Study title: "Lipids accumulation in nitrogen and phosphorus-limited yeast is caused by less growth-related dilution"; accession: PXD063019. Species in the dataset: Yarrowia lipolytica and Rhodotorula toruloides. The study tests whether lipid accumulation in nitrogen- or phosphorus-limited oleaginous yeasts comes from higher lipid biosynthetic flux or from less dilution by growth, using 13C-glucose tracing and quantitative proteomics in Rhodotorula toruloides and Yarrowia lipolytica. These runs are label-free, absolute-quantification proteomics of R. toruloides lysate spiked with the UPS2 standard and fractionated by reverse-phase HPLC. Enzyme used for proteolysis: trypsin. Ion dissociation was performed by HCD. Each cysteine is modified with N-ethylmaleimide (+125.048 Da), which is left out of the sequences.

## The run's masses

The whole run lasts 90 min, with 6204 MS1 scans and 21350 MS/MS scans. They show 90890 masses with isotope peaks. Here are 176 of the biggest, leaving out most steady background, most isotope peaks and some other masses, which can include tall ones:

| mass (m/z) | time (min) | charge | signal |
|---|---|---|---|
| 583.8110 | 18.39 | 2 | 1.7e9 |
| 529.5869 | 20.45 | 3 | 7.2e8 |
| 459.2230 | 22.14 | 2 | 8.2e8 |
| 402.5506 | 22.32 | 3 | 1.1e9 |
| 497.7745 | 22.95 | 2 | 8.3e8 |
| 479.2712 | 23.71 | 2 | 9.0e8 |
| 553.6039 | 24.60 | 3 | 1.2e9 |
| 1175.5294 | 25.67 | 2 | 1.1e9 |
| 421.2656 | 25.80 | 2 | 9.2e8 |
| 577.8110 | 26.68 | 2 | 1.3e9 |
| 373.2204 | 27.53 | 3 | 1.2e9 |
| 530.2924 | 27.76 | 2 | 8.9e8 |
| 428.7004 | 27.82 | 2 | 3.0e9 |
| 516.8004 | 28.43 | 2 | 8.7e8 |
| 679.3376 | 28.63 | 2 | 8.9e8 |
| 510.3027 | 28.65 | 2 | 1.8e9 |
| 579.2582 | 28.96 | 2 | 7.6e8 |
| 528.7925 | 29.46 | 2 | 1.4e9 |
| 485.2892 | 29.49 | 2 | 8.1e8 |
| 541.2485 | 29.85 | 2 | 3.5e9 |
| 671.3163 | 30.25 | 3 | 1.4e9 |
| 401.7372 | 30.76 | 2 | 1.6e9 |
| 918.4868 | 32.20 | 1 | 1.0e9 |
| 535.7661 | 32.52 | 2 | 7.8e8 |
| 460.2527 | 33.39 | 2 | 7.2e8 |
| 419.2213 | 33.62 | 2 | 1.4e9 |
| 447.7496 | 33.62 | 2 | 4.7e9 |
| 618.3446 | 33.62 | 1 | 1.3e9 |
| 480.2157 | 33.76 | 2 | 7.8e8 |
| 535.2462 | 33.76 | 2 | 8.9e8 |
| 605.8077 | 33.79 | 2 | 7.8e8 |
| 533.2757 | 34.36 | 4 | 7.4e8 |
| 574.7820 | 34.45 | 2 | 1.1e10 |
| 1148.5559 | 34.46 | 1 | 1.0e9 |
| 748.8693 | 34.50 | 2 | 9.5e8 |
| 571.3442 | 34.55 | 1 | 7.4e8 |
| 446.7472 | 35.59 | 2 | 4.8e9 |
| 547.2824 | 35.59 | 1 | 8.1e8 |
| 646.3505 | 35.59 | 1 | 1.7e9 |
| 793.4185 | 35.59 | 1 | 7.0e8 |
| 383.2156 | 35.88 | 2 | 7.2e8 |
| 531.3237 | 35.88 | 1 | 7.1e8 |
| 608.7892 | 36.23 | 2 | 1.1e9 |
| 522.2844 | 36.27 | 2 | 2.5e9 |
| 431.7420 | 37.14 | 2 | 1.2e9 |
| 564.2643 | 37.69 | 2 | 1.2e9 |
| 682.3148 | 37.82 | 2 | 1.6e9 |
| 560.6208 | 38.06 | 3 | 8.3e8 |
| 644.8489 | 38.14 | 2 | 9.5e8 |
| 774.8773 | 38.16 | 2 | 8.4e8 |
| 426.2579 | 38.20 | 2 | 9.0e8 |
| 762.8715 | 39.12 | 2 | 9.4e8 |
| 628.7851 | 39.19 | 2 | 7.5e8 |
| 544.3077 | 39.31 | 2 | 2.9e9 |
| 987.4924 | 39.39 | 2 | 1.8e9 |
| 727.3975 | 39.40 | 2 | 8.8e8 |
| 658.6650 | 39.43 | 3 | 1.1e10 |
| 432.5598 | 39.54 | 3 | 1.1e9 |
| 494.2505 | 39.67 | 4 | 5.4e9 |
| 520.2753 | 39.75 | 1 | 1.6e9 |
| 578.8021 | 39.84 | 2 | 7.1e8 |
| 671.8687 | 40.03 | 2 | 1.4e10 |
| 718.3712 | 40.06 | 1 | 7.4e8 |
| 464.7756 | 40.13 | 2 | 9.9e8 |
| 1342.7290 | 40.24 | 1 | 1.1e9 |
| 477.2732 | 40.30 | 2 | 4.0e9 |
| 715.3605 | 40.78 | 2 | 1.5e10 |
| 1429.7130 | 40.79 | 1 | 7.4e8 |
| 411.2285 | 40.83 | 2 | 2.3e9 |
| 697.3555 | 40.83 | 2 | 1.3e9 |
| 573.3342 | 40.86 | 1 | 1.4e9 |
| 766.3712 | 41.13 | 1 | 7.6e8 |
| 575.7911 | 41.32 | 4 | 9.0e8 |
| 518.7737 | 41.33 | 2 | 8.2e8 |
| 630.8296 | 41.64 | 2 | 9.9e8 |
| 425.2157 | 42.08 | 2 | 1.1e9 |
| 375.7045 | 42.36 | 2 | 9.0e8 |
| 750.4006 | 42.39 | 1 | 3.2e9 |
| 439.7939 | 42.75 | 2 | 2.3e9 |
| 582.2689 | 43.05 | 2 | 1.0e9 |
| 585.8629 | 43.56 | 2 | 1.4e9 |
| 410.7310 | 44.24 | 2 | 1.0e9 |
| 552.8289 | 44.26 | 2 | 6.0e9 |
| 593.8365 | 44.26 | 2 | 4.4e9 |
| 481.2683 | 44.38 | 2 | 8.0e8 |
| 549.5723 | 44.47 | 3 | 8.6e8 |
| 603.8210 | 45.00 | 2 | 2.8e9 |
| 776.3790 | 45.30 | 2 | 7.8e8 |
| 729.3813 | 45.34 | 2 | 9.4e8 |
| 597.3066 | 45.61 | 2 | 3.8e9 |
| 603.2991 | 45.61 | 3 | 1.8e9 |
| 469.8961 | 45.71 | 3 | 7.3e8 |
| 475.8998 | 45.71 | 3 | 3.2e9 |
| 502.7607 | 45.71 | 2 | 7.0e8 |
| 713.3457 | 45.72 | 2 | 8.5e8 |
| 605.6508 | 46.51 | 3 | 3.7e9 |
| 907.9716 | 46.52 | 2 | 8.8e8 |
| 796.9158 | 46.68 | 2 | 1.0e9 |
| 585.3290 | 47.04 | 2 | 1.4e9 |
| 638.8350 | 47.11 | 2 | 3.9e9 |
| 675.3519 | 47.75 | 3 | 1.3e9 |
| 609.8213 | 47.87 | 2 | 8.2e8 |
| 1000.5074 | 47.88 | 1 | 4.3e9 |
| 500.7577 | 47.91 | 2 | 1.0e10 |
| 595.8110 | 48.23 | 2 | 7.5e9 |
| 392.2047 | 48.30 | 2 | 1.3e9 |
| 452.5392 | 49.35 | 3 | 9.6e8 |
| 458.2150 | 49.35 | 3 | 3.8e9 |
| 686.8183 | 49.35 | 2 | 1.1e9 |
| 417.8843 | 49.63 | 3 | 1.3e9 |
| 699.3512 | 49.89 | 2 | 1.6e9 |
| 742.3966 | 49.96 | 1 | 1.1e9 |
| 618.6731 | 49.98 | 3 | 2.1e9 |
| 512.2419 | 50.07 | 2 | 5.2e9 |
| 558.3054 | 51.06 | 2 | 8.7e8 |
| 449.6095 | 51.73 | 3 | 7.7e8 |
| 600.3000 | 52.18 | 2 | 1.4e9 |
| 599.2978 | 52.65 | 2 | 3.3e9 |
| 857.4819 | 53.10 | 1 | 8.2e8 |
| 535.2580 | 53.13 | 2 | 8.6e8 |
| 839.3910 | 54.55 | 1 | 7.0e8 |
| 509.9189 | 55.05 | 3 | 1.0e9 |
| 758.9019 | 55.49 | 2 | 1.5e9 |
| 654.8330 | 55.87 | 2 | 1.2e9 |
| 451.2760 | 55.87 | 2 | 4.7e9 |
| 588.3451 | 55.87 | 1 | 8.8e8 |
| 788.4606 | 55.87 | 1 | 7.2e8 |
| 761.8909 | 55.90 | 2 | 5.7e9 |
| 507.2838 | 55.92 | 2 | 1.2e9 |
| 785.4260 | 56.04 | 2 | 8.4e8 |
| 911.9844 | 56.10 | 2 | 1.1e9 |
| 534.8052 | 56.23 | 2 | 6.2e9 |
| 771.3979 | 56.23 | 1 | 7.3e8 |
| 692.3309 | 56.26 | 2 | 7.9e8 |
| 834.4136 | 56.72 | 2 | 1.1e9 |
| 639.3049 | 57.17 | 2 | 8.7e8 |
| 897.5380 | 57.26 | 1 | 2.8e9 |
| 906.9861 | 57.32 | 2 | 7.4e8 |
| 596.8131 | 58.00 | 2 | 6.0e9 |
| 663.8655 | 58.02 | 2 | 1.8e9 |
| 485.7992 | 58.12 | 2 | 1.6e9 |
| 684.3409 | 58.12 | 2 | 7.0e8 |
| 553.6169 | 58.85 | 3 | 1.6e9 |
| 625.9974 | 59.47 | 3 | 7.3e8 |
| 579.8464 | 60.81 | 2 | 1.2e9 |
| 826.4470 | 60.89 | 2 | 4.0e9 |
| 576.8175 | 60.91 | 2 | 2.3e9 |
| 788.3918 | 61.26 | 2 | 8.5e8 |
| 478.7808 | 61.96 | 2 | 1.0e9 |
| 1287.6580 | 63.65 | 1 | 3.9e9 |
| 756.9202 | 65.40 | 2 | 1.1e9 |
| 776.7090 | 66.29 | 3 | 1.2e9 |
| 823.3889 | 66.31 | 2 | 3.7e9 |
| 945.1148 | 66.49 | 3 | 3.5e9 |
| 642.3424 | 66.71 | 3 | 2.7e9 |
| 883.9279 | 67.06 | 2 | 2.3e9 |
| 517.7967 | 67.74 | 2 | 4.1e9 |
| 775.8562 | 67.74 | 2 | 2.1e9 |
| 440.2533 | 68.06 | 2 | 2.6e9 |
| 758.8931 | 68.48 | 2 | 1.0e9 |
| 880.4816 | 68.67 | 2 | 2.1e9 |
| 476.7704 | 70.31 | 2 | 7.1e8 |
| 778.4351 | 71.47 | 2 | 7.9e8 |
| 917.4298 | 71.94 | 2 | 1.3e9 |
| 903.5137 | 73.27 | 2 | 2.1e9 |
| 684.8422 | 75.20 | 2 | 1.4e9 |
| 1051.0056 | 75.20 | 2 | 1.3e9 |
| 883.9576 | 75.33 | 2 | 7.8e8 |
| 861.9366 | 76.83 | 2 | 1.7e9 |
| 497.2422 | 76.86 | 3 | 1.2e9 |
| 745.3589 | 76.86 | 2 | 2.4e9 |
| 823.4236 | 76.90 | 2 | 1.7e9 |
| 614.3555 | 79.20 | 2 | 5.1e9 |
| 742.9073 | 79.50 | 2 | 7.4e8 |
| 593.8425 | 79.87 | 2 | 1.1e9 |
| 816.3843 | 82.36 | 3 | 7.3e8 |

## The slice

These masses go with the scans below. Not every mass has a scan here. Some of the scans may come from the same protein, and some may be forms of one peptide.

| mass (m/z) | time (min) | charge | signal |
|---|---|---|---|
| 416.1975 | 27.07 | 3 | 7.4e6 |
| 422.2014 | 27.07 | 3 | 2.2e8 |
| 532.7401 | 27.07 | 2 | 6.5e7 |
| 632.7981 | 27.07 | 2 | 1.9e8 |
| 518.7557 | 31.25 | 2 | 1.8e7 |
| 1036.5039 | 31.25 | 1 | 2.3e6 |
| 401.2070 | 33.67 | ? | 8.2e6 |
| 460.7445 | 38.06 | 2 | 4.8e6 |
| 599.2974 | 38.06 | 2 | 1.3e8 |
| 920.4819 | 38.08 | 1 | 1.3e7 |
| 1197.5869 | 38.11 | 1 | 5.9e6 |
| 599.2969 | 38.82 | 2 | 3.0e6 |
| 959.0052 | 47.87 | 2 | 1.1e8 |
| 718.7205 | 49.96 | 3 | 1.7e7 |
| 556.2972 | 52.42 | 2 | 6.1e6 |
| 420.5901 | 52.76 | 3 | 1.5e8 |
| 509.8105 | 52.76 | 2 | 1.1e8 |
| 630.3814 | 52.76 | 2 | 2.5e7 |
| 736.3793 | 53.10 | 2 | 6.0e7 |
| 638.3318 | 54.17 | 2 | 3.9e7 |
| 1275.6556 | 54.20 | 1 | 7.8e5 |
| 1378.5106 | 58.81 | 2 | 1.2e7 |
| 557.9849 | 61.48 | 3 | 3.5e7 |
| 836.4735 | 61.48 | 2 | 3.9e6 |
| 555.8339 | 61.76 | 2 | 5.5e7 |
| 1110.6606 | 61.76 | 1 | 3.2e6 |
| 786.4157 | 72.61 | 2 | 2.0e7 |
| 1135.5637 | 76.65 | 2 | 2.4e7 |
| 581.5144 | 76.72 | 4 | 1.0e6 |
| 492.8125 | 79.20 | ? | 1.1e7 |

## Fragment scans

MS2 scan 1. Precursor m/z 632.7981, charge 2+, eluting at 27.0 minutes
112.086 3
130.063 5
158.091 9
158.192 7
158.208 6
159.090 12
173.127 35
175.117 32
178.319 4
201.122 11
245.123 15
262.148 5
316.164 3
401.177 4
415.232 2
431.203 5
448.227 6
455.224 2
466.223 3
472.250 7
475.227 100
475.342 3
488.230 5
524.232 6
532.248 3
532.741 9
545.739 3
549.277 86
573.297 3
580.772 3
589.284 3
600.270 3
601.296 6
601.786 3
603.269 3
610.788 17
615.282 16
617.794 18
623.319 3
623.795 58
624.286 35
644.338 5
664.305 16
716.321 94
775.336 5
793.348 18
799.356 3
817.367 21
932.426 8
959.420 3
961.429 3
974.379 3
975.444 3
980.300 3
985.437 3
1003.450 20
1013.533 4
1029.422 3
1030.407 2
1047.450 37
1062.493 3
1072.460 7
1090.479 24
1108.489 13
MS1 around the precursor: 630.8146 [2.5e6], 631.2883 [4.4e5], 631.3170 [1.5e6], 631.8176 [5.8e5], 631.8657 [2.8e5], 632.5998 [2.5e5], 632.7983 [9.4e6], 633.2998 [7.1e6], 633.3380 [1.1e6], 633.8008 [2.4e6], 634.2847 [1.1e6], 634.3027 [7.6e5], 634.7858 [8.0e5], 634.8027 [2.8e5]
Fragment annotation: 112.086 = imm. R-NH3; 158.091 = y1-NH3; 159.090 = imm. W; 173.127 = a2; 175.117 = y1; 201.122 = b2; 245.123 = y2-NH3; 262.148 = y2; 401.177 = internal DRE; 431.203 = y3-NH3; 448.227 = y3; 455.224 = b4-NH3; 466.223 = y7-H2O++; 472.250 = b4; 475.227 = y7++; 524.232 = y8-NH3++; 532.248 = y4-NH3; 532.741 = y8++; 545.739 = b9++; 549.277 = y4; 573.297 = a5; 580.772 = y9-NH3++; 589.284 = y9++; 601.296 = b5; 623.795 = prec-H2O++; 624.286 = prec-NH3++; 664.305 = y5; 716.321 = b6; 775.336 = y6-H2O; 793.348 = y6; 799.356 = b7-H2O; 817.367 = b7; 932.426 = y7-NH3; 985.437 = b8-H2O; 1003.450 = b8; 1047.450 = y8-NH3; 1072.460 = b9-H2O; 1090.479 = b9
Top hit: SLDREDTWSR - firm

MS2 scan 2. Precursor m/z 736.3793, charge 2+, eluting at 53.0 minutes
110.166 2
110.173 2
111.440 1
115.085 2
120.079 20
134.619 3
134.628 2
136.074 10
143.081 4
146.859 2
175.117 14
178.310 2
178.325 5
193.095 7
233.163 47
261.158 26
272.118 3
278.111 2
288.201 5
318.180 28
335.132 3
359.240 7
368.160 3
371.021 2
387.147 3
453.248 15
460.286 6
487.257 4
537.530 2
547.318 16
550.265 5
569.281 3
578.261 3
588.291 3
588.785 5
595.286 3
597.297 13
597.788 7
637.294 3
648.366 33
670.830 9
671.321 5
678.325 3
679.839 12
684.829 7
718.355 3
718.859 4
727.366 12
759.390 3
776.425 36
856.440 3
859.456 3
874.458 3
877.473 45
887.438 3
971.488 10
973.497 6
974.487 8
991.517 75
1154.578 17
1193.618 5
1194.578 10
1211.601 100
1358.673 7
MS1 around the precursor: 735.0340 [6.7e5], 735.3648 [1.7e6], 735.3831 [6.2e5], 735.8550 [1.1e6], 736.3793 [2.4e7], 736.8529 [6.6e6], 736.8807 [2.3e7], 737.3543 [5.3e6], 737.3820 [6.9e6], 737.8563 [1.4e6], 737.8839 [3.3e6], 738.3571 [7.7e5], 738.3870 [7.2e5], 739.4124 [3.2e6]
Fragment annotation: 120.079 = imm. F; 136.074 = imm. Y; 175.117 = y1; 233.163 = a2; 261.158 = b2; 278.111 = internal YN; 288.201 = y2; 318.180 = b3; 335.132 = internal GYN; 359.240 = y3; 368.160 = internal FGY; 460.286 = y4; 487.257 = y9-H2O++; 547.318 = y5; 569.281 = y10-NH3++; 578.261 = b5-NH3; 595.286 = b5; 597.297 = y11-H2O++; 597.788 = y11-NH3++; 648.366 = y6; 670.830 = y12-H2O++; 671.321 = y12-NH3++; 678.325 = b6-H2O; 679.839 = y12++; 776.425 = y7; 859.456 = y8-H2O; 877.473 = y8; 973.497 = y9-H2O; 974.487 = y9-NH3; 991.517 = y9; 1154.578 = y10; 1194.578 = y11-NH3; 1211.601 = y11; 1358.673 = y12
Top hit: LFGYNTQTSTAIR - firm

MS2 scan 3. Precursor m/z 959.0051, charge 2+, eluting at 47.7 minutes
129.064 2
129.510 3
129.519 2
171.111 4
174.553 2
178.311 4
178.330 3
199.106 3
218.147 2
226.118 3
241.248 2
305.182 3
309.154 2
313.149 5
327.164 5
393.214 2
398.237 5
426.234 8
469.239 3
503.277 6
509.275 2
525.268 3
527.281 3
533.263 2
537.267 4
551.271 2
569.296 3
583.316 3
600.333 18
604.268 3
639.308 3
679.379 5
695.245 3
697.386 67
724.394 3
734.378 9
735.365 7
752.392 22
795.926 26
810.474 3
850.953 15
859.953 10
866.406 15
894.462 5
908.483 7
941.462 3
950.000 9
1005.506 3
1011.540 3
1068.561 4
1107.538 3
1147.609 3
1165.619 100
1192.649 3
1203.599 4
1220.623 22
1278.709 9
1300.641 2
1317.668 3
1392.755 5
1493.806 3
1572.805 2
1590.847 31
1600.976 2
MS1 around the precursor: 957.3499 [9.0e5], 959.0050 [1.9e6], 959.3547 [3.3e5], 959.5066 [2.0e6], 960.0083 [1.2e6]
Fragment annotation: 171.111 = a2; 199.106 = b2; 218.147 = y2; 226.118 = internal PQ; 305.182 = y3; 309.154 = b3-H2O; 313.149 = internal PTN; 327.164 = b3; 393.214 = internal PPPT; 426.234 = internal PTNL; 469.239 = internal PGSNL; 503.277 = y5; 525.268 = b5; 583.316 = y12++; 600.333 = y6; 639.308 = b6; 679.379 = y7-H2O; 697.386 = y7; 724.394 = a7; 734.378 = b7-H2O; 735.365 = b7-NH3; 752.392 = b7; 795.926 = y16++; 810.474 = y8; 850.953 = y17-H2O++; 859.953 = y17++; 908.483 = y18++; 950.000 = prec-H2O++; 1011.540 = y10; 1068.561 = y11; 1107.538 = b11; 1147.609 = y12-H2O; 1165.619 = y12; 1203.599 = b12-NH3; 1220.623 = b12; 1278.709 = y13; 1300.641 = b13-NH3; 1317.668 = b13; 1392.755 = y14; 1493.806 = y15; 1590.847 = y16
Top hit: TPQPTNLPGSNLPPPTSAK - firm

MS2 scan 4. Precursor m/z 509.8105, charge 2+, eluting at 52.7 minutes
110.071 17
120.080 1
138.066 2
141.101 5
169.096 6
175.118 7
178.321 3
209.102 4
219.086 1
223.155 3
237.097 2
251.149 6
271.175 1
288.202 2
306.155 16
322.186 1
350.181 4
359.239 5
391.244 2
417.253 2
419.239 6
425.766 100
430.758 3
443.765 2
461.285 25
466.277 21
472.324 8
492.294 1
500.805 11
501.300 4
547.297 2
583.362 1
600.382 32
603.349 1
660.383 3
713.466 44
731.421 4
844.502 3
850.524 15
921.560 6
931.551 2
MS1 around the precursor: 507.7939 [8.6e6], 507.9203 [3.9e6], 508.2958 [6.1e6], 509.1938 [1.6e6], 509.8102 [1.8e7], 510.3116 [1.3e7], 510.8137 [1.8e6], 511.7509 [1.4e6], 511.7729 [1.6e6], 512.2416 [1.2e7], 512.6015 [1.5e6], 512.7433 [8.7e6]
Fragment annotation: 110.071 = imm. H; 141.101 = a2; 169.096 = b2; 175.118 = y1; 209.102 = internal AH; 223.155 = internal HL-CO; 251.149 = internal HL; 271.175 = y2-NH3; 288.202 = y2; 306.155 = b3; 322.186 = internal AHL; 359.239 = y3; 391.244 = a4; 417.253 = y7-NH3++; 419.239 = b4; 425.766 = y7++; 461.285 = y8++; 472.324 = y4; 492.294 = internal HLQL; 500.805 = prec-H2O++; 501.300 = prec-NH3++; 547.297 = b5; 600.382 = y5; 660.383 = b6; 713.466 = y6; 731.421 = b7; 844.502 = b8; 850.524 = y7; 921.560 = y8
Top hit: PAHLQLALR - firm

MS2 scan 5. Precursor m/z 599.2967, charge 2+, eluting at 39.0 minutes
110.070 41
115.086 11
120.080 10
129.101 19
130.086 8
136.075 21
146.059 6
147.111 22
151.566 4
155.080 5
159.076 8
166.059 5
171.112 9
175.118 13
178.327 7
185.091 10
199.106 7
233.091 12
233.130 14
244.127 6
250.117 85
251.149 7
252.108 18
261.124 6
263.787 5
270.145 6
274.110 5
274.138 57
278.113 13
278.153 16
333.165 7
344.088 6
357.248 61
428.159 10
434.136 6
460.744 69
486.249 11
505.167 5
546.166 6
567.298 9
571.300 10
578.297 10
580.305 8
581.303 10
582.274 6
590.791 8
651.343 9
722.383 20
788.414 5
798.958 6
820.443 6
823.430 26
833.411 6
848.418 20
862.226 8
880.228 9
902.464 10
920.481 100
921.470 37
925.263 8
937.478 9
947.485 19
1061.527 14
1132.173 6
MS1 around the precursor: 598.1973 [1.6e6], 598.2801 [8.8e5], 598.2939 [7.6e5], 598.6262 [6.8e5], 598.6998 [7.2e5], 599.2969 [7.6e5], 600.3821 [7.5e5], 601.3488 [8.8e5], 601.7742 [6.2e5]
Fragment annotation: 120.080 = imm. F; 129.101 = y1-H2O; 130.086 = y1-NH3; 136.075 = imm. Y; 147.111 = y1; 159.076 = internal AS; 171.112 = internal PT-CO; 199.106 = internal PT; 244.127 = internal TAA; 250.117 = a2; 261.124 = internal YP; 270.145 = internal PTA; 278.113 = b2; 460.744 = y9++; 580.305 = y5; 590.791 = prec-NH3++; 651.343 = y6; 722.383 = y7; 823.430 = y8; 902.464 = y9-H2O; 920.481 = y9
Top hit: NYPTAASFAQK - firm

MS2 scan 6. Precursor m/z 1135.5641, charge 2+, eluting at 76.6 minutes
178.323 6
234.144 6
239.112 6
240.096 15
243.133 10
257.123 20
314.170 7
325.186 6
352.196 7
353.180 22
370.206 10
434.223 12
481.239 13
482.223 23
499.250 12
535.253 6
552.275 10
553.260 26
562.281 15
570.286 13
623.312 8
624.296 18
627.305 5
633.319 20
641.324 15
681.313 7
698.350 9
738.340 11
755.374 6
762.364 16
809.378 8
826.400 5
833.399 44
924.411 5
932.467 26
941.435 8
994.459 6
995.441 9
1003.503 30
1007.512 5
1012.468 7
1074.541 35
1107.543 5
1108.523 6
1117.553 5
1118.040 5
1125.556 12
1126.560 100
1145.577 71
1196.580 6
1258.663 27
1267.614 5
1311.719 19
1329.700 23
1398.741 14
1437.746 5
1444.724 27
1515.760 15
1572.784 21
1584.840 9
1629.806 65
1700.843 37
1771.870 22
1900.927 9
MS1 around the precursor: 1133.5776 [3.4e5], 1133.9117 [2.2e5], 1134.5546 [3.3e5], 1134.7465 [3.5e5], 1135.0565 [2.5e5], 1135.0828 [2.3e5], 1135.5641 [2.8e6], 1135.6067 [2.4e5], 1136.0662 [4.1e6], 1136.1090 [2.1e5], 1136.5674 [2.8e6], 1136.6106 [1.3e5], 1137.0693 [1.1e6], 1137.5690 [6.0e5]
Fragment annotation: 234.144 = y2; 239.112 = b2-H2O; 240.096 = b2-NH3; 243.133 = internal LE; 257.123 = b2; 314.170 = internal LEA; 352.196 = b3-H2O; 353.180 = b3-NH3; 370.206 = b3; 434.223 = y4; 481.239 = b4-H2O; 482.223 = b4-NH3; 499.250 = b4; 552.275 = b5-H2O; 553.260 = b5-NH3; 562.281 = y5; 570.286 = b5; 623.312 = b6-H2O; 624.296 = b6-NH3; 633.319 = y6; 641.324 = b6; 681.313 = b7-NH3; 698.350 = b7; 738.340 = b8-NH3; 755.374 = b8; 762.364 = y7; 809.378 = b9-NH3; 826.400 = b9; 833.399 = y8; 924.411 = b10-NH3; 932.467 = y9; 941.435 = b10; 994.459 = b11-H2O; 995.441 = b11-NH3; 1003.503 = y10; 1007.512 = y22++; 1012.468 = b11; 1074.541 = y11; 1107.543 = b12-H2O; 1108.523 = b12-NH3; 1125.556 = b12; 1126.560 = prec-H2O++; 1145.577 = y12; 1196.580 = b13; 1258.663 = y13; 1267.614 = b14; 1329.700 = y14; 1437.746 = b16; 1444.724 = y15; 1515.760 = y16; 1572.784 = y17; 1629.806 = y18; 1700.843 = y19; 1771.870 = y20; 1900.927 = y21
Top hit: QQLEAAGGADAIAAAVAEAQAESK - firm

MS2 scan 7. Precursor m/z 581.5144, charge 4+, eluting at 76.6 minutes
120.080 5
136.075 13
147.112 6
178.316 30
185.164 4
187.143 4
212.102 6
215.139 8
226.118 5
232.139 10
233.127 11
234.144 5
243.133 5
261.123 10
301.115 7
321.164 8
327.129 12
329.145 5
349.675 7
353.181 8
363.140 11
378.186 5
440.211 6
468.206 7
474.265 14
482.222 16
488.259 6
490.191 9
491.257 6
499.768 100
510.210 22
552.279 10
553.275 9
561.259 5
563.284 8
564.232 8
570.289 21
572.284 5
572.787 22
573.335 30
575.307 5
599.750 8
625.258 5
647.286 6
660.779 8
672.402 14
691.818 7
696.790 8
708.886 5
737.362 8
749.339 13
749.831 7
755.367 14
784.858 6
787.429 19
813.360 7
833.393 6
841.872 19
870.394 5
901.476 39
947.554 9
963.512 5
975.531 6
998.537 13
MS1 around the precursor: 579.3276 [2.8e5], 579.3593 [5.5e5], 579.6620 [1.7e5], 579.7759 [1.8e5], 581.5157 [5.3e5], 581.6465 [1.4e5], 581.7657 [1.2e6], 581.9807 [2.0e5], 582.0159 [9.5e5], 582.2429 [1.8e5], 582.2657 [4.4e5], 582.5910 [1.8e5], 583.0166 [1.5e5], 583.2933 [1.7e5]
Fragment annotation: 147.112 = y1; 234.144 = y2; 353.181 = b3-NH3; 482.222 = b4-NH3; 552.279 = b5-H2O; 564.232 = y11++; 570.289 = b5; 599.750 = y12++; 647.286 = y13-H2O++; 691.818 = y14++; 737.362 = b8-H2O; 755.367 = b8; 813.360 = y17++; 841.872 = y18++
Top hit: QQLEAAGGADAIAAAVAEAQAESK plus an iron(III) ion in place of three protons (+52.911 Da), site not determined - tentative

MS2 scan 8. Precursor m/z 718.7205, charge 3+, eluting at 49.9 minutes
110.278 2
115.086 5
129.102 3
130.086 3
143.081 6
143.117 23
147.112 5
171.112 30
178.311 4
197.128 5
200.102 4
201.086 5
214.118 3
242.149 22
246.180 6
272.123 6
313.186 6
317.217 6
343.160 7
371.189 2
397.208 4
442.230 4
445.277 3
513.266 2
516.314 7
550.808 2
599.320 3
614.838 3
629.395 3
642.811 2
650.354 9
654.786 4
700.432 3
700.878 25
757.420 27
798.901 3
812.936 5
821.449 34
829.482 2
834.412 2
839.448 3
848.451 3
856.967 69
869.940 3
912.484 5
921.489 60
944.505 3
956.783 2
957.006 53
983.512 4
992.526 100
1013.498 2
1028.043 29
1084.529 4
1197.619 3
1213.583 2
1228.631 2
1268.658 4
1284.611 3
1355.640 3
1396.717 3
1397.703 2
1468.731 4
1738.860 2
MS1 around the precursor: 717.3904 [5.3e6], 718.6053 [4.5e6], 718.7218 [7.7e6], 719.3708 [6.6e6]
Fragment annotation: 115.086 = internal AA-CO; 129.102 = y1-H2O; 130.086 = y1-NH3; 143.081 = internal AA; 143.117 = a2; 147.112 = y1; 171.112 = b2; 200.102 = internal AQ; 201.086 = internal AE; 214.118 = internal AAA; 242.149 = b3; 246.180 = y2; 272.123 = internal AAE; 313.186 = b4; 317.217 = y3; 343.160 = internal AAAE; 442.230 = b5; 445.277 = y4; 513.266 = b6; 516.314 = y5; 550.808 = y10++; 614.838 = y11++; 629.395 = y6; 650.354 = y12++; 700.432 = y7; 700.878 = y13++; 757.420 = y14++; 812.936 = y15-NH3++; 821.449 = y15++; 829.482 = y8; 848.451 = y16-NH3++; 856.967 = y16++; 912.484 = y17-H2O++; 921.489 = y17++; 944.505 = y9; 957.006 = y18++; 983.512 = y19-H2O++; 992.526 = y19++; 1028.043 = y20++
Top hit: VAAAEAQLTAQRDEAIAQAVK - firm

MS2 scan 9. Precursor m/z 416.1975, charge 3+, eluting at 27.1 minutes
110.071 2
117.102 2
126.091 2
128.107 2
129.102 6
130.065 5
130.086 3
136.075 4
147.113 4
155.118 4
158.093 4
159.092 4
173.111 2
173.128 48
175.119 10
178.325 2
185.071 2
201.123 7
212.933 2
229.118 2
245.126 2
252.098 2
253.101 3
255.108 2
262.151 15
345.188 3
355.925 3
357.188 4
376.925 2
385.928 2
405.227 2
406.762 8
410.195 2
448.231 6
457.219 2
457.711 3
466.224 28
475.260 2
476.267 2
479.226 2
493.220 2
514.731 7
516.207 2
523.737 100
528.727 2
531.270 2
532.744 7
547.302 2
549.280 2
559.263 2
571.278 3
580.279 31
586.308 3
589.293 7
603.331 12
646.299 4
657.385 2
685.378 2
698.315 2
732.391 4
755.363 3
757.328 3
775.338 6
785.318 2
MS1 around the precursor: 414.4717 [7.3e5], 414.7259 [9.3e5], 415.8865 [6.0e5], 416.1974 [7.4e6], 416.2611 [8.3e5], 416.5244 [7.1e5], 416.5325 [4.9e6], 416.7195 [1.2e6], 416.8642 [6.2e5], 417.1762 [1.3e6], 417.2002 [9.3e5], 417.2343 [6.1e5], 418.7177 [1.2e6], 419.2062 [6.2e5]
Compared with scan 1, this peptide measures about 18.01 Da lighter. Recurring here: that scan's b2, y1, y2, y3 and y4. Shifted by that mass, divided by the ion's charge: that scan's b6 to 698.315, y5 to 646.299, y6 to 775.338, y7++ to 466.224, y8++ to 523.737.
Fragment annotation: 158.093 = y1-NH3; 159.092 = imm. W; 173.128 = a2; 175.119 = y1; 201.123 = b2; 229.118 = internal LD; 245.126 = y2-NH3; 262.151 = y2; 410.195 = prec-H2O+++; 448.231 = y3; 457.219 = y7-H2O++; 457.711 = y7-NH3++; 466.224 = y7++; 493.220 = b8++; 514.731 = y8-H2O++; 523.737 = y8++; 531.270 = y4-H2O; 549.280 = y4; 571.278 = y9-H2O++; 580.279 = y9++; 646.299 = y5; 698.315 = b6; 757.328 = y6-H2O; 775.338 = y6
Top hit: SLDRED(-18.01)TWSR - fair; else SLDRE(-18.01)DTWSR - speculative; else SLDREDT(-18.01)WSR - speculative
These differ only in where the modification sits.

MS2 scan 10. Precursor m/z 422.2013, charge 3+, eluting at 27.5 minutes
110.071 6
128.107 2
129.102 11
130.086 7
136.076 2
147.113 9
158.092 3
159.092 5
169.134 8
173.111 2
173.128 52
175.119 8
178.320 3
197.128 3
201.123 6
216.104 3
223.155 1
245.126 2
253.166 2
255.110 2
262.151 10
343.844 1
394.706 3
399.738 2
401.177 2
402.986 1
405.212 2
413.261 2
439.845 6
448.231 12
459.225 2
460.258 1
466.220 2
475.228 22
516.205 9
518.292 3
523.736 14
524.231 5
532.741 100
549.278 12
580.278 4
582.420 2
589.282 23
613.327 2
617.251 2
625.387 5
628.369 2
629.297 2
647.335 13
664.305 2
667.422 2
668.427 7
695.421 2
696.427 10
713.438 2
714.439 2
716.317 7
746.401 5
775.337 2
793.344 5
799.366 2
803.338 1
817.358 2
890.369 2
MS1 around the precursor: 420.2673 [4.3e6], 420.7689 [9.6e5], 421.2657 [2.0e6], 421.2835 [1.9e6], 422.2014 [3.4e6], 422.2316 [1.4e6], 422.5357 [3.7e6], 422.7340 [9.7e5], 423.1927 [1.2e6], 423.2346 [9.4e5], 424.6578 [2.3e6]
The same neutral mass as scan 1, in a different charge state. Shared peaks include scan 1's y2, y3, y4, y5, y6, y7++, y8++ and y9++.
Fragment annotation: 158.092 = y1-NH3; 159.092 = imm. W; 173.128 = a2; 175.119 = y1; 201.123 = b2; 216.104 = y3-NH3++; 245.126 = y2-NH3; 262.151 = y2; 401.177 = internal DRE; 448.231 = y3; 466.220 = y7-H2O++; 475.228 = y7++; 516.205 = internal DRED; 523.736 = y8-H2O++; 524.231 = y8-NH3++; 532.741 = y8++; 549.278 = y4; 580.278 = y9-H2O++; 589.282 = y9++; 664.305 = y5; 716.317 = b6; 775.337 = y6-H2O; 793.344 = y6
Top hit: SLDREDTWSR - firm

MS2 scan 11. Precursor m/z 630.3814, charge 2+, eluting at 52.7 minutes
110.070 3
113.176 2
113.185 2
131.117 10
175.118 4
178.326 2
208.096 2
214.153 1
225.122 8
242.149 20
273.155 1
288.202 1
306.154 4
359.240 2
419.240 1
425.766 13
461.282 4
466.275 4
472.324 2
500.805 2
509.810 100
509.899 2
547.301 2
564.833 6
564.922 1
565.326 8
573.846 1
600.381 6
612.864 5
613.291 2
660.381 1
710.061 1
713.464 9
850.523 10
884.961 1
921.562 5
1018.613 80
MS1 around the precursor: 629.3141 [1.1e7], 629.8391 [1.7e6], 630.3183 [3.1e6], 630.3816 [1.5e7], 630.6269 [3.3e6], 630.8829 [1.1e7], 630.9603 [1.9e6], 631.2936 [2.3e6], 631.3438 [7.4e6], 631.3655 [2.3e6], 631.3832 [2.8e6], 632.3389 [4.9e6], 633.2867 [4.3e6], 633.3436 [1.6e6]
Compared with scan 4, the neutral mass is about 241.14 Da heavier. The two peak together, so the shorter may have broken off the longer in the ion source. Shared peaks include that scan's y3, y4, y5, y6, y7, y7++, y8 and y8++. Shifted by that mass: that scan's b3 to 547.301 (b5 here), b4 to 660.381 (b6 here).
Fragment annotation: 110.070 = imm. H; 175.118 = y1; 214.153 = a2; 225.122 = b2-NH3; 242.149 = b2; 288.202 = y2; 306.154 = internal PAH; 359.240 = y3; 419.240 = internal PAHL; 425.766 = y7++; 461.282 = y8++; 472.324 = y4; 509.810 = y9++; 547.301 = b5; 565.326 = y10-NH3++; 600.381 = y5; 660.381 = b6; 713.464 = y6; 850.523 = y7; 921.562 = y8; 1018.613 = y9
Top hit: LQPAHLQLALR - firm

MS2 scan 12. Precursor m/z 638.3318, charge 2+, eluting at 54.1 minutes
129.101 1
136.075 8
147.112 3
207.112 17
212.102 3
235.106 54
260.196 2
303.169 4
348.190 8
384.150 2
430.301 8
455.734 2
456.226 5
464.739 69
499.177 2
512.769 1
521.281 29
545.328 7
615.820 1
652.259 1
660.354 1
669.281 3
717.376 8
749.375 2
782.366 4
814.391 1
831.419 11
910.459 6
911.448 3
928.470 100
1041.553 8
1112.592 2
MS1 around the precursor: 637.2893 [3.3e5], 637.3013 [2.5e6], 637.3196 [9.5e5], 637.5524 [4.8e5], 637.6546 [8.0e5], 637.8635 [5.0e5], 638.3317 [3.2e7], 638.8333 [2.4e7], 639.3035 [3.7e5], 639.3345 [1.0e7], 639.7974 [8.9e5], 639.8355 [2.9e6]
Fragment annotation: 129.101 = y1-H2O; 136.075 = imm. Y; 147.112 = y1; 207.112 = a2; 212.102 = internal PN; 235.106 = b2; 260.196 = y2; 348.190 = b3; 384.150 = internal PNGD; 430.301 = y4; 455.734 = y9-H2O++; 456.226 = y9-NH3++; 464.739 = y9++; 499.177 = internal PNGDN(+0.98); 512.769 = y10-NH3++; 521.281 = y10++; 545.328 = y5; 660.354 = y6; 717.376 = y7; 814.391 = y8-NH3; 831.419 = y8; 910.459 = y9-H2O; 911.448 = y9-NH3; 928.470 = y9; 1041.553 = y10; 1112.592 = y11
Top hit: YALPNGDN(+0.98)GIIK - firm

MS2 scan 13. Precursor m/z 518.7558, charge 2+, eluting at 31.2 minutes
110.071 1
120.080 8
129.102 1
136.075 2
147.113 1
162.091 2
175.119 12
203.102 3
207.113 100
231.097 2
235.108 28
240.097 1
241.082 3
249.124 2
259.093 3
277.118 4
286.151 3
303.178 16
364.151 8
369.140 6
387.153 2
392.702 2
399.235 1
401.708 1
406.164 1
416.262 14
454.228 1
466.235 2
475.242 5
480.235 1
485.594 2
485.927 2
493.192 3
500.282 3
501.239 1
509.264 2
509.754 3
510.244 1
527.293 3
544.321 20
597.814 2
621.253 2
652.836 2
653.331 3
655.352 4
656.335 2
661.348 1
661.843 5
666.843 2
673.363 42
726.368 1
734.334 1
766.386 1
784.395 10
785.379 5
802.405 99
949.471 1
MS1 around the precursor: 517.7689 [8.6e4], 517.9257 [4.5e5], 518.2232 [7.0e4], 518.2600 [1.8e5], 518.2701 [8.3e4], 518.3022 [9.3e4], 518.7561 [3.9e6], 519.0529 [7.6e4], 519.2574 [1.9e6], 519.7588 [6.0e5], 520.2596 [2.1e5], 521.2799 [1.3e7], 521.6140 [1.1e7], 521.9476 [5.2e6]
Fragment annotation: 120.080 = imm. F; 175.119 = y1; 207.113 = a2; 231.097 = internal EE-CO; 235.108 = b2; 241.082 = internal EE-H2O; 249.124 = internal FE-CO; 259.093 = internal EE; 277.118 = internal FE; 286.151 = y2-NH3; 303.178 = y2; 364.151 = b3; 369.140 = internal EEQ-H2O; 387.153 = internal EEQ; 392.702 = y6-H2O++; 399.235 = y3-NH3; 401.708 = y6++; 406.164 = internal FEE; 416.262 = y3; 466.235 = y7-H2O++; 475.242 = y7++; 493.192 = b4; 509.754 = prec-H2O++; 510.244 = prec-NH3++; 527.293 = y4-NH3; 544.321 = y4; 621.253 = b5; 655.352 = y5-H2O; 656.335 = y5-NH3; 673.363 = y5; 734.334 = b6; 784.395 = y6-H2O; 785.379 = y6-NH3; 802.405 = y6; 949.471 = y7
Top hit: SFEEQIQR - firm

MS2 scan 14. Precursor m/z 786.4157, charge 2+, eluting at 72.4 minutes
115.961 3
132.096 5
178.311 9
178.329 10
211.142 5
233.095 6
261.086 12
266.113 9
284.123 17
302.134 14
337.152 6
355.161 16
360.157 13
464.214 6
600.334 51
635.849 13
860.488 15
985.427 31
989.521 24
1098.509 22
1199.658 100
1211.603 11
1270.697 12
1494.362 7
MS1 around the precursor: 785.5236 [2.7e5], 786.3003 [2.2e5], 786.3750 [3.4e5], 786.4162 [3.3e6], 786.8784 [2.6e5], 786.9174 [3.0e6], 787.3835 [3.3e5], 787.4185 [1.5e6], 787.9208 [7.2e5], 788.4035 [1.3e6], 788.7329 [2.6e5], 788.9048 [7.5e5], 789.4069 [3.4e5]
Fragment annotation: 211.142 = internal PL; 284.123 = b3-H2O; 302.134 = b3; 355.161 = b4-H2O; 600.334 = y10++; 635.849 = y11++; 860.488 = y7; 989.521 = y8; 1199.658 = y10; 1270.697 = y11
Top hit: EATAPLEQTLETLR - good

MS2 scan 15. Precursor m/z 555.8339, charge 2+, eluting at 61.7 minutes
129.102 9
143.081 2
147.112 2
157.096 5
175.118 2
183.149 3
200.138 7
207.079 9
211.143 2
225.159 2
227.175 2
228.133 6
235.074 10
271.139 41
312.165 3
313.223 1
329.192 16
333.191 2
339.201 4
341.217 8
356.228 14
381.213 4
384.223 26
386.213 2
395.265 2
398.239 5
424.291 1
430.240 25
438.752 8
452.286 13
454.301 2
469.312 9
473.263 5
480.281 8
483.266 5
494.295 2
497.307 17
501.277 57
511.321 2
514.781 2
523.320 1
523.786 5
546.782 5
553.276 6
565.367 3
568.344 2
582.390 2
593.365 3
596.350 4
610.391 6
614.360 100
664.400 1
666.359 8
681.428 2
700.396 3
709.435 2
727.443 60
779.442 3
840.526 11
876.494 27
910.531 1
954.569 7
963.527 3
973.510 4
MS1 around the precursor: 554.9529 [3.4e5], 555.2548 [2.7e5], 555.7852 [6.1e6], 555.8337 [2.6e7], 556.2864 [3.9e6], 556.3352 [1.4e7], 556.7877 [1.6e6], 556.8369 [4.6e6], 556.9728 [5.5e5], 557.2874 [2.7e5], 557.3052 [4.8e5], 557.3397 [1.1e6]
Fragment annotation: 129.102 = a2; 157.096 = b2; 175.118 = y1; 200.138 = internal NL-CO; 227.175 = internal LL; 228.133 = internal NL; 271.139 = b3; 312.165 = y3-NH3; 329.192 = y3; 341.217 = internal NLL; 356.228 = a4; 384.223 = b4; 430.240 = y4; 454.301 = internal NLLI; 469.312 = a5; 480.281 = b5-NH3; 483.266 = y5-H2O; 497.307 = b5; 501.277 = y5; 593.365 = b6-NH3; 596.350 = y6-H2O; 610.391 = b6; 614.360 = y6; 664.400 = b7-NH3; 681.428 = b7; 709.435 = y7-H2O; 727.443 = y7; 840.526 = y8; 954.569 = y9
Top hit: GVNLLIATPGR - firm

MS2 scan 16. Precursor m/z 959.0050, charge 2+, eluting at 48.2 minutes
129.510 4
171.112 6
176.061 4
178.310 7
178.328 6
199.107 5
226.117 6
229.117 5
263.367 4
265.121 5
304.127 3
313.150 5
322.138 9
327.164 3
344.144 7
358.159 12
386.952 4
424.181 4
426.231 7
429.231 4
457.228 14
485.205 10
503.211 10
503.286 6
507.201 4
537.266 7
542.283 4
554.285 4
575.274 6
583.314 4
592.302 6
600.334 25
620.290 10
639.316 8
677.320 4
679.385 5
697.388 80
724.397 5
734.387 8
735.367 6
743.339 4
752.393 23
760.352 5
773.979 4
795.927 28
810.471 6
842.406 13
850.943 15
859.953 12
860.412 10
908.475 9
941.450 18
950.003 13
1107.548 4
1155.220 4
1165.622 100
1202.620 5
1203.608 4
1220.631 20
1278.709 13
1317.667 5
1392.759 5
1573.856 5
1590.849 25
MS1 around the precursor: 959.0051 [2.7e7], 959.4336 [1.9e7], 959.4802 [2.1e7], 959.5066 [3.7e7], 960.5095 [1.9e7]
Same precursor as scan 3. Recurring here: that scan's y12, y12++, y13, y14, y16, y16++, y17++ and y18++.
Fragment annotation: 171.112 = a2; 199.107 = b2; 226.117 = internal PQ; 313.150 = internal PTN; 327.164 = b3; 503.286 = y5; 583.314 = y12++; 600.334 = y6; 639.316 = b6; 679.385 = y7-H2O; 697.388 = y7; 724.397 = a7; 734.387 = b7-H2O; 735.367 = b7-NH3; 752.393 = b7; 795.927 = y16++; 810.471 = y8; 850.943 = y17-H2O++; 859.953 = y17++; 908.475 = y18++; 950.003 = prec-H2O++; 1107.548 = b11; 1165.622 = y12; 1202.620 = b12-H2O; 1203.608 = b12-NH3; 1220.631 = b12; 1278.709 = y13; 1317.667 = b13; 1392.759 = y14; 1590.849 = y16
Top hit: TPQPTNLPGSNLPPPTSAK - firm

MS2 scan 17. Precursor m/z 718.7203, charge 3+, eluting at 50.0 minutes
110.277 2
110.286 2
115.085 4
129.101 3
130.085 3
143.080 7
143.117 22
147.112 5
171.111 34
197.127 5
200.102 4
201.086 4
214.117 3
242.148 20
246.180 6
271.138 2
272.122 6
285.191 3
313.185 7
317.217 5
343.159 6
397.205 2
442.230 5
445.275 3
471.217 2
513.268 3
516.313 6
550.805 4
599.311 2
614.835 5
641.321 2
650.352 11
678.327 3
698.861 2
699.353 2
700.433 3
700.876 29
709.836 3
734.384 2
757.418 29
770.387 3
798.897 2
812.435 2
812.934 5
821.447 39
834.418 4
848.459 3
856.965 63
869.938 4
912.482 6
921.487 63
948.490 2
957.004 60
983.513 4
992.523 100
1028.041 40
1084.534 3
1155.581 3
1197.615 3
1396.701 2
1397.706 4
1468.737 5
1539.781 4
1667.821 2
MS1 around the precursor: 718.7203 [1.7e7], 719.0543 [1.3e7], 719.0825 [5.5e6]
The same precursor as scan 8 and at about the same time. The peaks in common include that scan's y13++, y14++, y15++, y16++, y17++, y18++, y19++ and y20++.
Fragment annotation: 115.085 = internal AA-CO; 129.101 = y1-H2O; 130.085 = y1-NH3; 143.080 = internal AA; 143.117 = a2; 147.112 = y1; 171.111 = b2; 200.102 = internal AQ; 201.086 = internal AE; 214.117 = internal AAA; 242.148 = b3; 246.180 = y2; 271.138 = internal AQA; 272.122 = internal AAE; 285.191 = a4; 313.185 = b4; 317.217 = y3; 343.159 = internal AAAE; 442.230 = b5; 445.275 = y4; 513.268 = b6; 516.313 = y5; 550.805 = y10++; 614.835 = y11++; 641.321 = b7; 650.352 = y12++; 700.433 = y7; 700.876 = y13++; 757.418 = y14++; 812.435 = y15-H2O++; 812.934 = y15-NH3++; 821.447 = y15++; 848.459 = y16-NH3++; 856.965 = y16++; 912.482 = y17-H2O++; 921.487 = y17++; 948.490 = y18-NH3++; 957.004 = y18++; 983.513 = y19-H2O++; 992.523 = y19++; 1028.041 = y20++
Top hit: VAAAEAQLTAQRDEAIAQAVK - firm

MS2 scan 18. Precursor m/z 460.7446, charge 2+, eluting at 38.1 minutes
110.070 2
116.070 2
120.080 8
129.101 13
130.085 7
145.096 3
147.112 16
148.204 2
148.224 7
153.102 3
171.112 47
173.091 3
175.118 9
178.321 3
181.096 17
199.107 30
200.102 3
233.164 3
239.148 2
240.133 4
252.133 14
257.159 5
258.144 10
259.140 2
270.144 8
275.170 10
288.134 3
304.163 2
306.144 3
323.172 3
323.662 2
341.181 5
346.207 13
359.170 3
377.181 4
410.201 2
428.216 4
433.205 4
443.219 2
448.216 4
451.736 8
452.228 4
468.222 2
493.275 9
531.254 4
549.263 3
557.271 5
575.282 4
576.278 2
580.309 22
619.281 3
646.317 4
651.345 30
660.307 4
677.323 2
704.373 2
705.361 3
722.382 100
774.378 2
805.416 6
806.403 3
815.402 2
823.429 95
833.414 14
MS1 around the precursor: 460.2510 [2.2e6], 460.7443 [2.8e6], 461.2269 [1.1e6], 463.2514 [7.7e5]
Compared with scan 5, this peptide measures about 277.10 Da lighter. Recurring here: scan 5's y1, y5, y6, y7 and y8.
Fragment annotation: 120.080 = imm. F; 129.101 = y1-H2O; 130.085 = y1-NH3; 145.096 = internal TA-CO; 147.112 = y1; 171.112 = a2; 173.091 = internal TA; 181.096 = b2-H2O; 199.107 = b2; 200.102 = internal AQ; 252.133 = b3-H2O; 257.159 = y2-H2O; 258.144 = y2-NH3; 270.144 = b3; 275.170 = y2; 288.134 = internal ASF-H2O; 306.144 = internal ASF; 323.172 = b4-H2O; 341.181 = b4; 346.207 = y3; 377.181 = internal AASF; 410.201 = b5-H2O; 428.216 = b5; 451.736 = prec-H2O++; 452.228 = prec-NH3++; 493.275 = y4; 557.271 = b6-H2O; 575.282 = b6; 580.309 = y5; 646.317 = b7; 651.345 = y6; 704.373 = y7-H2O; 705.361 = y7-NH3; 722.382 = y7; 774.378 = b8; 805.416 = y8-H2O; 806.403 = y8-NH3; 823.429 = y8
Top hit: PTAASFAQK - firm

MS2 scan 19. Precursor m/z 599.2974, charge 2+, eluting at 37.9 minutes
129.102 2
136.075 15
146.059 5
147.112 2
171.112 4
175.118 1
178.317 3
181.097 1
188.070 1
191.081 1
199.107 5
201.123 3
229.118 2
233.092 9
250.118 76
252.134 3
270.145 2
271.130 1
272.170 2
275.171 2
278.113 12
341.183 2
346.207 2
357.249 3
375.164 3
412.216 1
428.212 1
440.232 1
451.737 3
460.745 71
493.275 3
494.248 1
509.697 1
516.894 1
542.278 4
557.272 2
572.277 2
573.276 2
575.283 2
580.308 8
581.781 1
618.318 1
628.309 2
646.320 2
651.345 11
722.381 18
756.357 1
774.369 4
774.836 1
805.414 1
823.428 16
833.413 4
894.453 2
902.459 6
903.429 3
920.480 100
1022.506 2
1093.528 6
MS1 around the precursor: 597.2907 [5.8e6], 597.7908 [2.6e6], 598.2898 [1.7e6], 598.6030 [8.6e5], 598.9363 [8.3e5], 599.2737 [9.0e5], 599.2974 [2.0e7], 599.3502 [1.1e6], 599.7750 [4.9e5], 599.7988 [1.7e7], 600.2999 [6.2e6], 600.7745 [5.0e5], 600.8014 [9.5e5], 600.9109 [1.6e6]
Same precursor as scan 5. Recurring here: scan 5's b2, y1, y5, y6, y7, y8, y9 and y9++.
Fragment annotation: 129.102 = y1-H2O; 136.075 = imm. Y; 147.112 = y1; 171.112 = internal PT-CO; 181.097 = internal PT-H2O; 199.107 = internal PT; 250.118 = a2; 252.134 = internal PTA-H2O; 270.145 = internal PTA; 275.171 = y2; 278.113 = b2; 341.183 = internal PTAA; 346.207 = y3; 375.164 = b3; 412.216 = y8++; 428.212 = internal PTAAS; 451.737 = y9-H2O++; 460.745 = y9++; 493.275 = y4; 542.278 = y10++; 575.283 = internal PTAASF; 580.308 = y5; 651.345 = y6; 722.381 = y7; 805.414 = y8-H2O; 823.428 = y8; 920.480 = y9
Top hit: NYPTAASFAQK - firm

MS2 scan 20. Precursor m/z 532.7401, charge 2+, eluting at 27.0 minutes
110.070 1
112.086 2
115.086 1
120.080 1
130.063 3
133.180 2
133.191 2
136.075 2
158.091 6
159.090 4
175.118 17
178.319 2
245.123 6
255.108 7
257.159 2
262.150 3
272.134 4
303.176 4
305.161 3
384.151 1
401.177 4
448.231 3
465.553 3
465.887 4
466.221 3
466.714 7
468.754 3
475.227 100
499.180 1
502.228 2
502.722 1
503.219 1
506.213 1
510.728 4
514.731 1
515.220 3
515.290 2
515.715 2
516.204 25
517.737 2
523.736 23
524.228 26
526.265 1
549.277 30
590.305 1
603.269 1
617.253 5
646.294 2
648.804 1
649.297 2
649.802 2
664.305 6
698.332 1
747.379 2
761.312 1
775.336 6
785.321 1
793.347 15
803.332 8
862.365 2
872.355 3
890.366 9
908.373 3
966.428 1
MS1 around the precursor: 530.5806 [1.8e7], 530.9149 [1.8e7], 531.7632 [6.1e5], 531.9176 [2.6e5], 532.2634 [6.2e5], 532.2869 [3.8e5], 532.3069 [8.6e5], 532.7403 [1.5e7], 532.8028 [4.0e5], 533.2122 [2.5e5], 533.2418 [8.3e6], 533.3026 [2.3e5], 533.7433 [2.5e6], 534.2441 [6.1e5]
Relative to scan 1, this peptide measures about 200.12 Da lighter. The two peak together, so the shorter may have broken off the longer in the ion source. Recurring here: that scan's y1, y2, y3, y4, y5, y6 and y7++. Moved by the same mass: scan 1's b4 to 272.134 (b2 here), b5 to 401.177 (b3 here), b6 to 516.204 (b4 here), b7 to 617.253 (b5 here), b8 to 803.332 (b6 here).
Fragment annotation: 112.086 = imm. R-NH3; 158.091 = y1-NH3; 159.090 = imm. W; 175.118 = y1; 245.123 = y2-NH3; 255.108 = b2-NH3; 262.150 = y2; 272.134 = b2; 384.151 = b3-NH3; 401.177 = b3; 448.231 = y3; 466.221 = y7-H2O++; 466.714 = y7-NH3++; 475.227 = y7++; 499.180 = b4-NH3; 502.228 = internal REDT; 516.204 = b4; 523.736 = prec-H2O++; 524.228 = prec-NH3++; 549.277 = y4; 617.253 = b5; 646.294 = y5-H2O; 664.305 = y5; 775.336 = y6-H2O; 785.321 = b6-H2O; 793.347 = y6; 803.332 = b6; 862.365 = a7; 872.355 = b7-H2O; 890.366 = b7
Top hit: DREDTWSR - firm

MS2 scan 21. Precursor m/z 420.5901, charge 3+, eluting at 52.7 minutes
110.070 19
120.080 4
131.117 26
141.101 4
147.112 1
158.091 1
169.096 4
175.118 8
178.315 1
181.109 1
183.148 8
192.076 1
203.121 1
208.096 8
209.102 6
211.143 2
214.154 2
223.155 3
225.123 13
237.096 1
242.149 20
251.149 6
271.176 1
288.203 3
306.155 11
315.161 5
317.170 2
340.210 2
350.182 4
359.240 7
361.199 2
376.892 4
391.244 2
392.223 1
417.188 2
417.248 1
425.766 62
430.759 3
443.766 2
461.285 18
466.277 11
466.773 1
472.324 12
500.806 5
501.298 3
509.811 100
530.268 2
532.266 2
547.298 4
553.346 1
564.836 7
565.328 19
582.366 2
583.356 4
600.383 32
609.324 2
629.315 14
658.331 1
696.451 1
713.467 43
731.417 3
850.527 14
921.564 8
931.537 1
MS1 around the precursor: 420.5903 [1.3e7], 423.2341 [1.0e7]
Same neutral mass as scan 11, at another charge and at about the same time. Recurring here: scan 11's y4, y5, y6, y7, y7++, y8, y8++ and y9++.
Fragment annotation: 110.070 = imm. H; 141.101 = internal PA-CO; 158.091 = y1-NH3; 169.096 = internal PA; 175.118 = y1; 181.109 = internal AH-CO; 209.102 = internal AH; 214.154 = a2; 223.155 = internal HL-CO; 225.123 = b2-NH3; 242.149 = b2; 251.149 = internal HL; 271.176 = y2-NH3; 288.203 = y2; 306.155 = internal PAH; 340.210 = y9+++; 359.240 = y3; 425.766 = y7++; 461.285 = y8++; 472.324 = y4; 501.298 = y9-NH3++; 509.811 = y9++; 530.268 = b5-NH3; 547.298 = b5; 565.328 = y10-NH3++; 583.356 = y5-NH3; 600.383 = y5; 713.467 = y6; 850.527 = y7; 921.564 = y8
Top hit: LQPAHLQLALR - firm

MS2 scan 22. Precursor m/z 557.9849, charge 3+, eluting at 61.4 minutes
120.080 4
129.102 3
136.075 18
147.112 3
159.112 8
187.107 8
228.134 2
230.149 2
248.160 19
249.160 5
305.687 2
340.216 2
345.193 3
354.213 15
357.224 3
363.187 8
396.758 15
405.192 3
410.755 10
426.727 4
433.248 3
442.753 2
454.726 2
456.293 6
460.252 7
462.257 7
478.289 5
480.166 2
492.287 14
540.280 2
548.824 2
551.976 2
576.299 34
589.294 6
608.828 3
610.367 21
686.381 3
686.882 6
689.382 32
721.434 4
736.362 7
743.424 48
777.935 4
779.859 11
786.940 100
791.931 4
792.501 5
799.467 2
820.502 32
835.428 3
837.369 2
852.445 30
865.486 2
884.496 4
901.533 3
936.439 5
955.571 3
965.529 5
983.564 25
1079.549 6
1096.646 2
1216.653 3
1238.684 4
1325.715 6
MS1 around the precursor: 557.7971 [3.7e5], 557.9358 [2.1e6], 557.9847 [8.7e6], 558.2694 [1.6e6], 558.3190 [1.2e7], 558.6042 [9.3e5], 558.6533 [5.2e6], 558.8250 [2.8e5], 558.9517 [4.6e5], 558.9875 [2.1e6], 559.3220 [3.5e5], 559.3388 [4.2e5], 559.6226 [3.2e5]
Fragment annotation: 129.102 = y1-H2O; 136.075 = imm. Y; 147.112 = y1; 159.112 = a2; 187.107 = b2; 228.134 = internal IN; 230.149 = y2-H2O; 248.160 = y2; 305.687 = b6++; 345.193 = y6++; 354.213 = b7++; 357.224 = internal SLR; 363.187 = y3; 410.755 = b8++; 426.727 = y7++; 456.293 = b4; 462.257 = y4; 492.287 = b9++; 548.824 = b10++; 551.976 = prec-H2O+++; 576.299 = y5; 608.828 = y11++; 610.367 = b6; 686.882 = y12++; 689.382 = y6; 743.424 = y13++; 777.935 = y14-H2O++; 786.940 = y14++; 820.502 = b8; 852.445 = y7; 955.571 = a9; 965.529 = y8; 983.564 = b9; 1096.646 = b10; 1216.653 = y11
Top hit: VSLRPGPLYINVDTK - firm
Likely also present: ICNHPFVFEGVER/3 at m/z 557.94, with 460.252 = y4; 589.294 = y5; 736.362 = y6; 835.428 = y7; 837.369 = b6; 936.439 = b7; 1079.549 = y9

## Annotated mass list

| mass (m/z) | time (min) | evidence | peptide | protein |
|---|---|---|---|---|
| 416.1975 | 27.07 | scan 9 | SLDRED(-18.01)TWSR (site uncertain) | Coatomer subunit alpha (A0A0K3CS52) |
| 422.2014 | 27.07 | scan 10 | SLDREDTWSR | Coatomer subunit alpha (A0A0K3CS52) |
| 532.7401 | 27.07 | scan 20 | DREDTWSR | Coatomer subunit alpha (A0A0K3CS52) |
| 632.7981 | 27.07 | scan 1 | SLDREDTWSR | Coatomer subunit alpha (A0A0K3CS52) |
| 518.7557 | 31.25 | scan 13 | SFEEQIQR | Coatomer subunit alpha (A0A0K3CS52) |
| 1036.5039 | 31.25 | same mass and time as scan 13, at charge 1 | SFEEQIQR | Coatomer subunit alpha (A0A0K3CS52) |
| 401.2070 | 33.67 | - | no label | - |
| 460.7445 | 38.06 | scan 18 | PTAASFAQK | Coatomer subunit alpha (A0A0K3CS52) |
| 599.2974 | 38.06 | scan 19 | NYPTAASFAQK | Coatomer subunit alpha (A0A0K3CS52) |
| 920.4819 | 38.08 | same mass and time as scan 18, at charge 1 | PTAASFAQK | Coatomer subunit alpha (A0A0K3CS52) |
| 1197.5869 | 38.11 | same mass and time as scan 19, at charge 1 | NYPTAASFAQK | Coatomer subunit alpha (A0A0K3CS52) |
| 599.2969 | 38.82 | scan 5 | NYPTAASFAQK | Coatomer subunit alpha (A0A0K3CS52) |
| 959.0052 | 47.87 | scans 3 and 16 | TPQPTNLPGSNLPPPTSAK | Ubiquinol-cytochrome c chaperone domain-containing protein (A0A2T0AFE4) |
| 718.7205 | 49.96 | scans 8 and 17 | VAAAEAQLTAQRDEAIAQAVK | BY PROTMAP: gi|472585579|gb|EMS23130.1| nucleoprotein TPR [Rhodosporidium toruloides NP11] gi|647400737|emb|CDR46462.1| RHTO0S12e04720g1_1 [Rhodosporidium toruloides] (A0A0K3CLX6) |
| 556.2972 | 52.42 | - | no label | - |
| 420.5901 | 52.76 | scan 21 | LQPAHLQLALR | Coatomer subunit alpha (A0A0K3CS52) |
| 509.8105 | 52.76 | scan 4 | PAHLQLALR | Coatomer subunit alpha (A0A0K3CS52) |
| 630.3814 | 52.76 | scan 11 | LQPAHLQLALR | Coatomer subunit alpha (A0A0K3CS52) |
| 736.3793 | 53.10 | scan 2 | LFGYNTQTSTAIR | Ubiquinol-cytochrome c chaperone domain-containing protein (A0A2T0AFE4) |
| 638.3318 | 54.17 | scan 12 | YALPNGDN(+0.98)GIIK | Coatomer subunit alpha (A0A0K3CS52) |
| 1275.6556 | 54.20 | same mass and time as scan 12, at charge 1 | YALPNGDN(+0.98)GIIK | Coatomer subunit alpha (A0A0K3CS52) |
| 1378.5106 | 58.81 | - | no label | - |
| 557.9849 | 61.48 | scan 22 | VSLRPGPLYINVDTK | ATP-dependent RNA helicase (A0A061AME2) |
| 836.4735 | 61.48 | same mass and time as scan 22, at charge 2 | VSLRPGPLYINVDTK | ATP-dependent RNA helicase (A0A061AME2) |
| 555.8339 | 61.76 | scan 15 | GVNLLIATPGR | ATP-dependent RNA helicase (A0A061AME2) |
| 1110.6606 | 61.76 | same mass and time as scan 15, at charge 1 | GVNLLIATPGR | ATP-dependent RNA helicase (A0A061AME2) |
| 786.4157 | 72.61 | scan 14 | EATAPLEQTLETLR | BY PROTMAP: gi|472585579|gb|EMS23130.1| nucleoprotein TPR [Rhodosporidium toruloides NP11] gi|647400737|emb|CDR46462.1| RHTO0S12e04720g1_1 [Rhodosporidium toruloides] (A0A0K3CLX6) |
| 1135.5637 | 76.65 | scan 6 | QQLEAAGGADAIAAAVAEAQAESK | BY PROTMAP: gi|472585579|gb|EMS23130.1| nucleoprotein TPR [Rhodosporidium toruloides NP11] gi|647400737|emb|CDR46462.1| RHTO0S12e04720g1_1 [Rhodosporidium toruloides] (A0A0K3CLX6) |
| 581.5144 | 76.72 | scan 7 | QQLEAAGGADAIAAAVAEAQAESK + an iron(III) ion in place of three protons (+52.911 Da) (site open) (only a guess) | BY PROTMAP: gi|472585579|gb|EMS23130.1| nucleoprotein TPR [Rhodosporidium toruloides NP11] gi|647400737|emb|CDR46462.1| RHTO0S12e04720g1_1 [Rhodosporidium toruloides] (A0A0K3CLX6), if the peptide is right |
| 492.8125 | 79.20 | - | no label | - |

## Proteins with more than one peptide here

- Scans 1, 4, 5, 9, 10, 11, 12, 13, 18, 19, 20 and 21: 8 peptides of Coatomer subunit alpha (FGENESH: predicted gene_18.79, A0A0K3CS52). These scans cover residues 180-187, 560-571, 676-685, 1117-1127 and 1138-1148 of its 1241 residues.
- Scans 2, 3 and 16: 2 peptides of Ubiquinol-cytochrome c chaperone domain-containing protein (AAT19DRAFT_12140, A0A2T0AFE4). These scans cover residues 62-80 and 96-108 of its 373 residues.
- Scans 6, 8, 14 and 17: 3 peptides of BY PROTMAP: gi|472585579|gb|EMS23130.1| nucleoprotein TPR [Rhodosporidium toruloides NP11] gi|647400737|emb|CDR46462.1| RHTO0S12e04720g1_1 [Rhodosporidium toruloides] (FGENESH: predicted gene_14.70, A0A0K3CLX6). These scans cover residues 1416-1439 and 1579-1613 of its 1950 residues. Scan 7 may belong here too.
- Scans 15 and 22: 2 peptides of ATP-dependent RNA helicase (RHTO0S_02e02652g, A0A061AME2). These scans cover residues 251-261 and 328-342 of its 656 residues.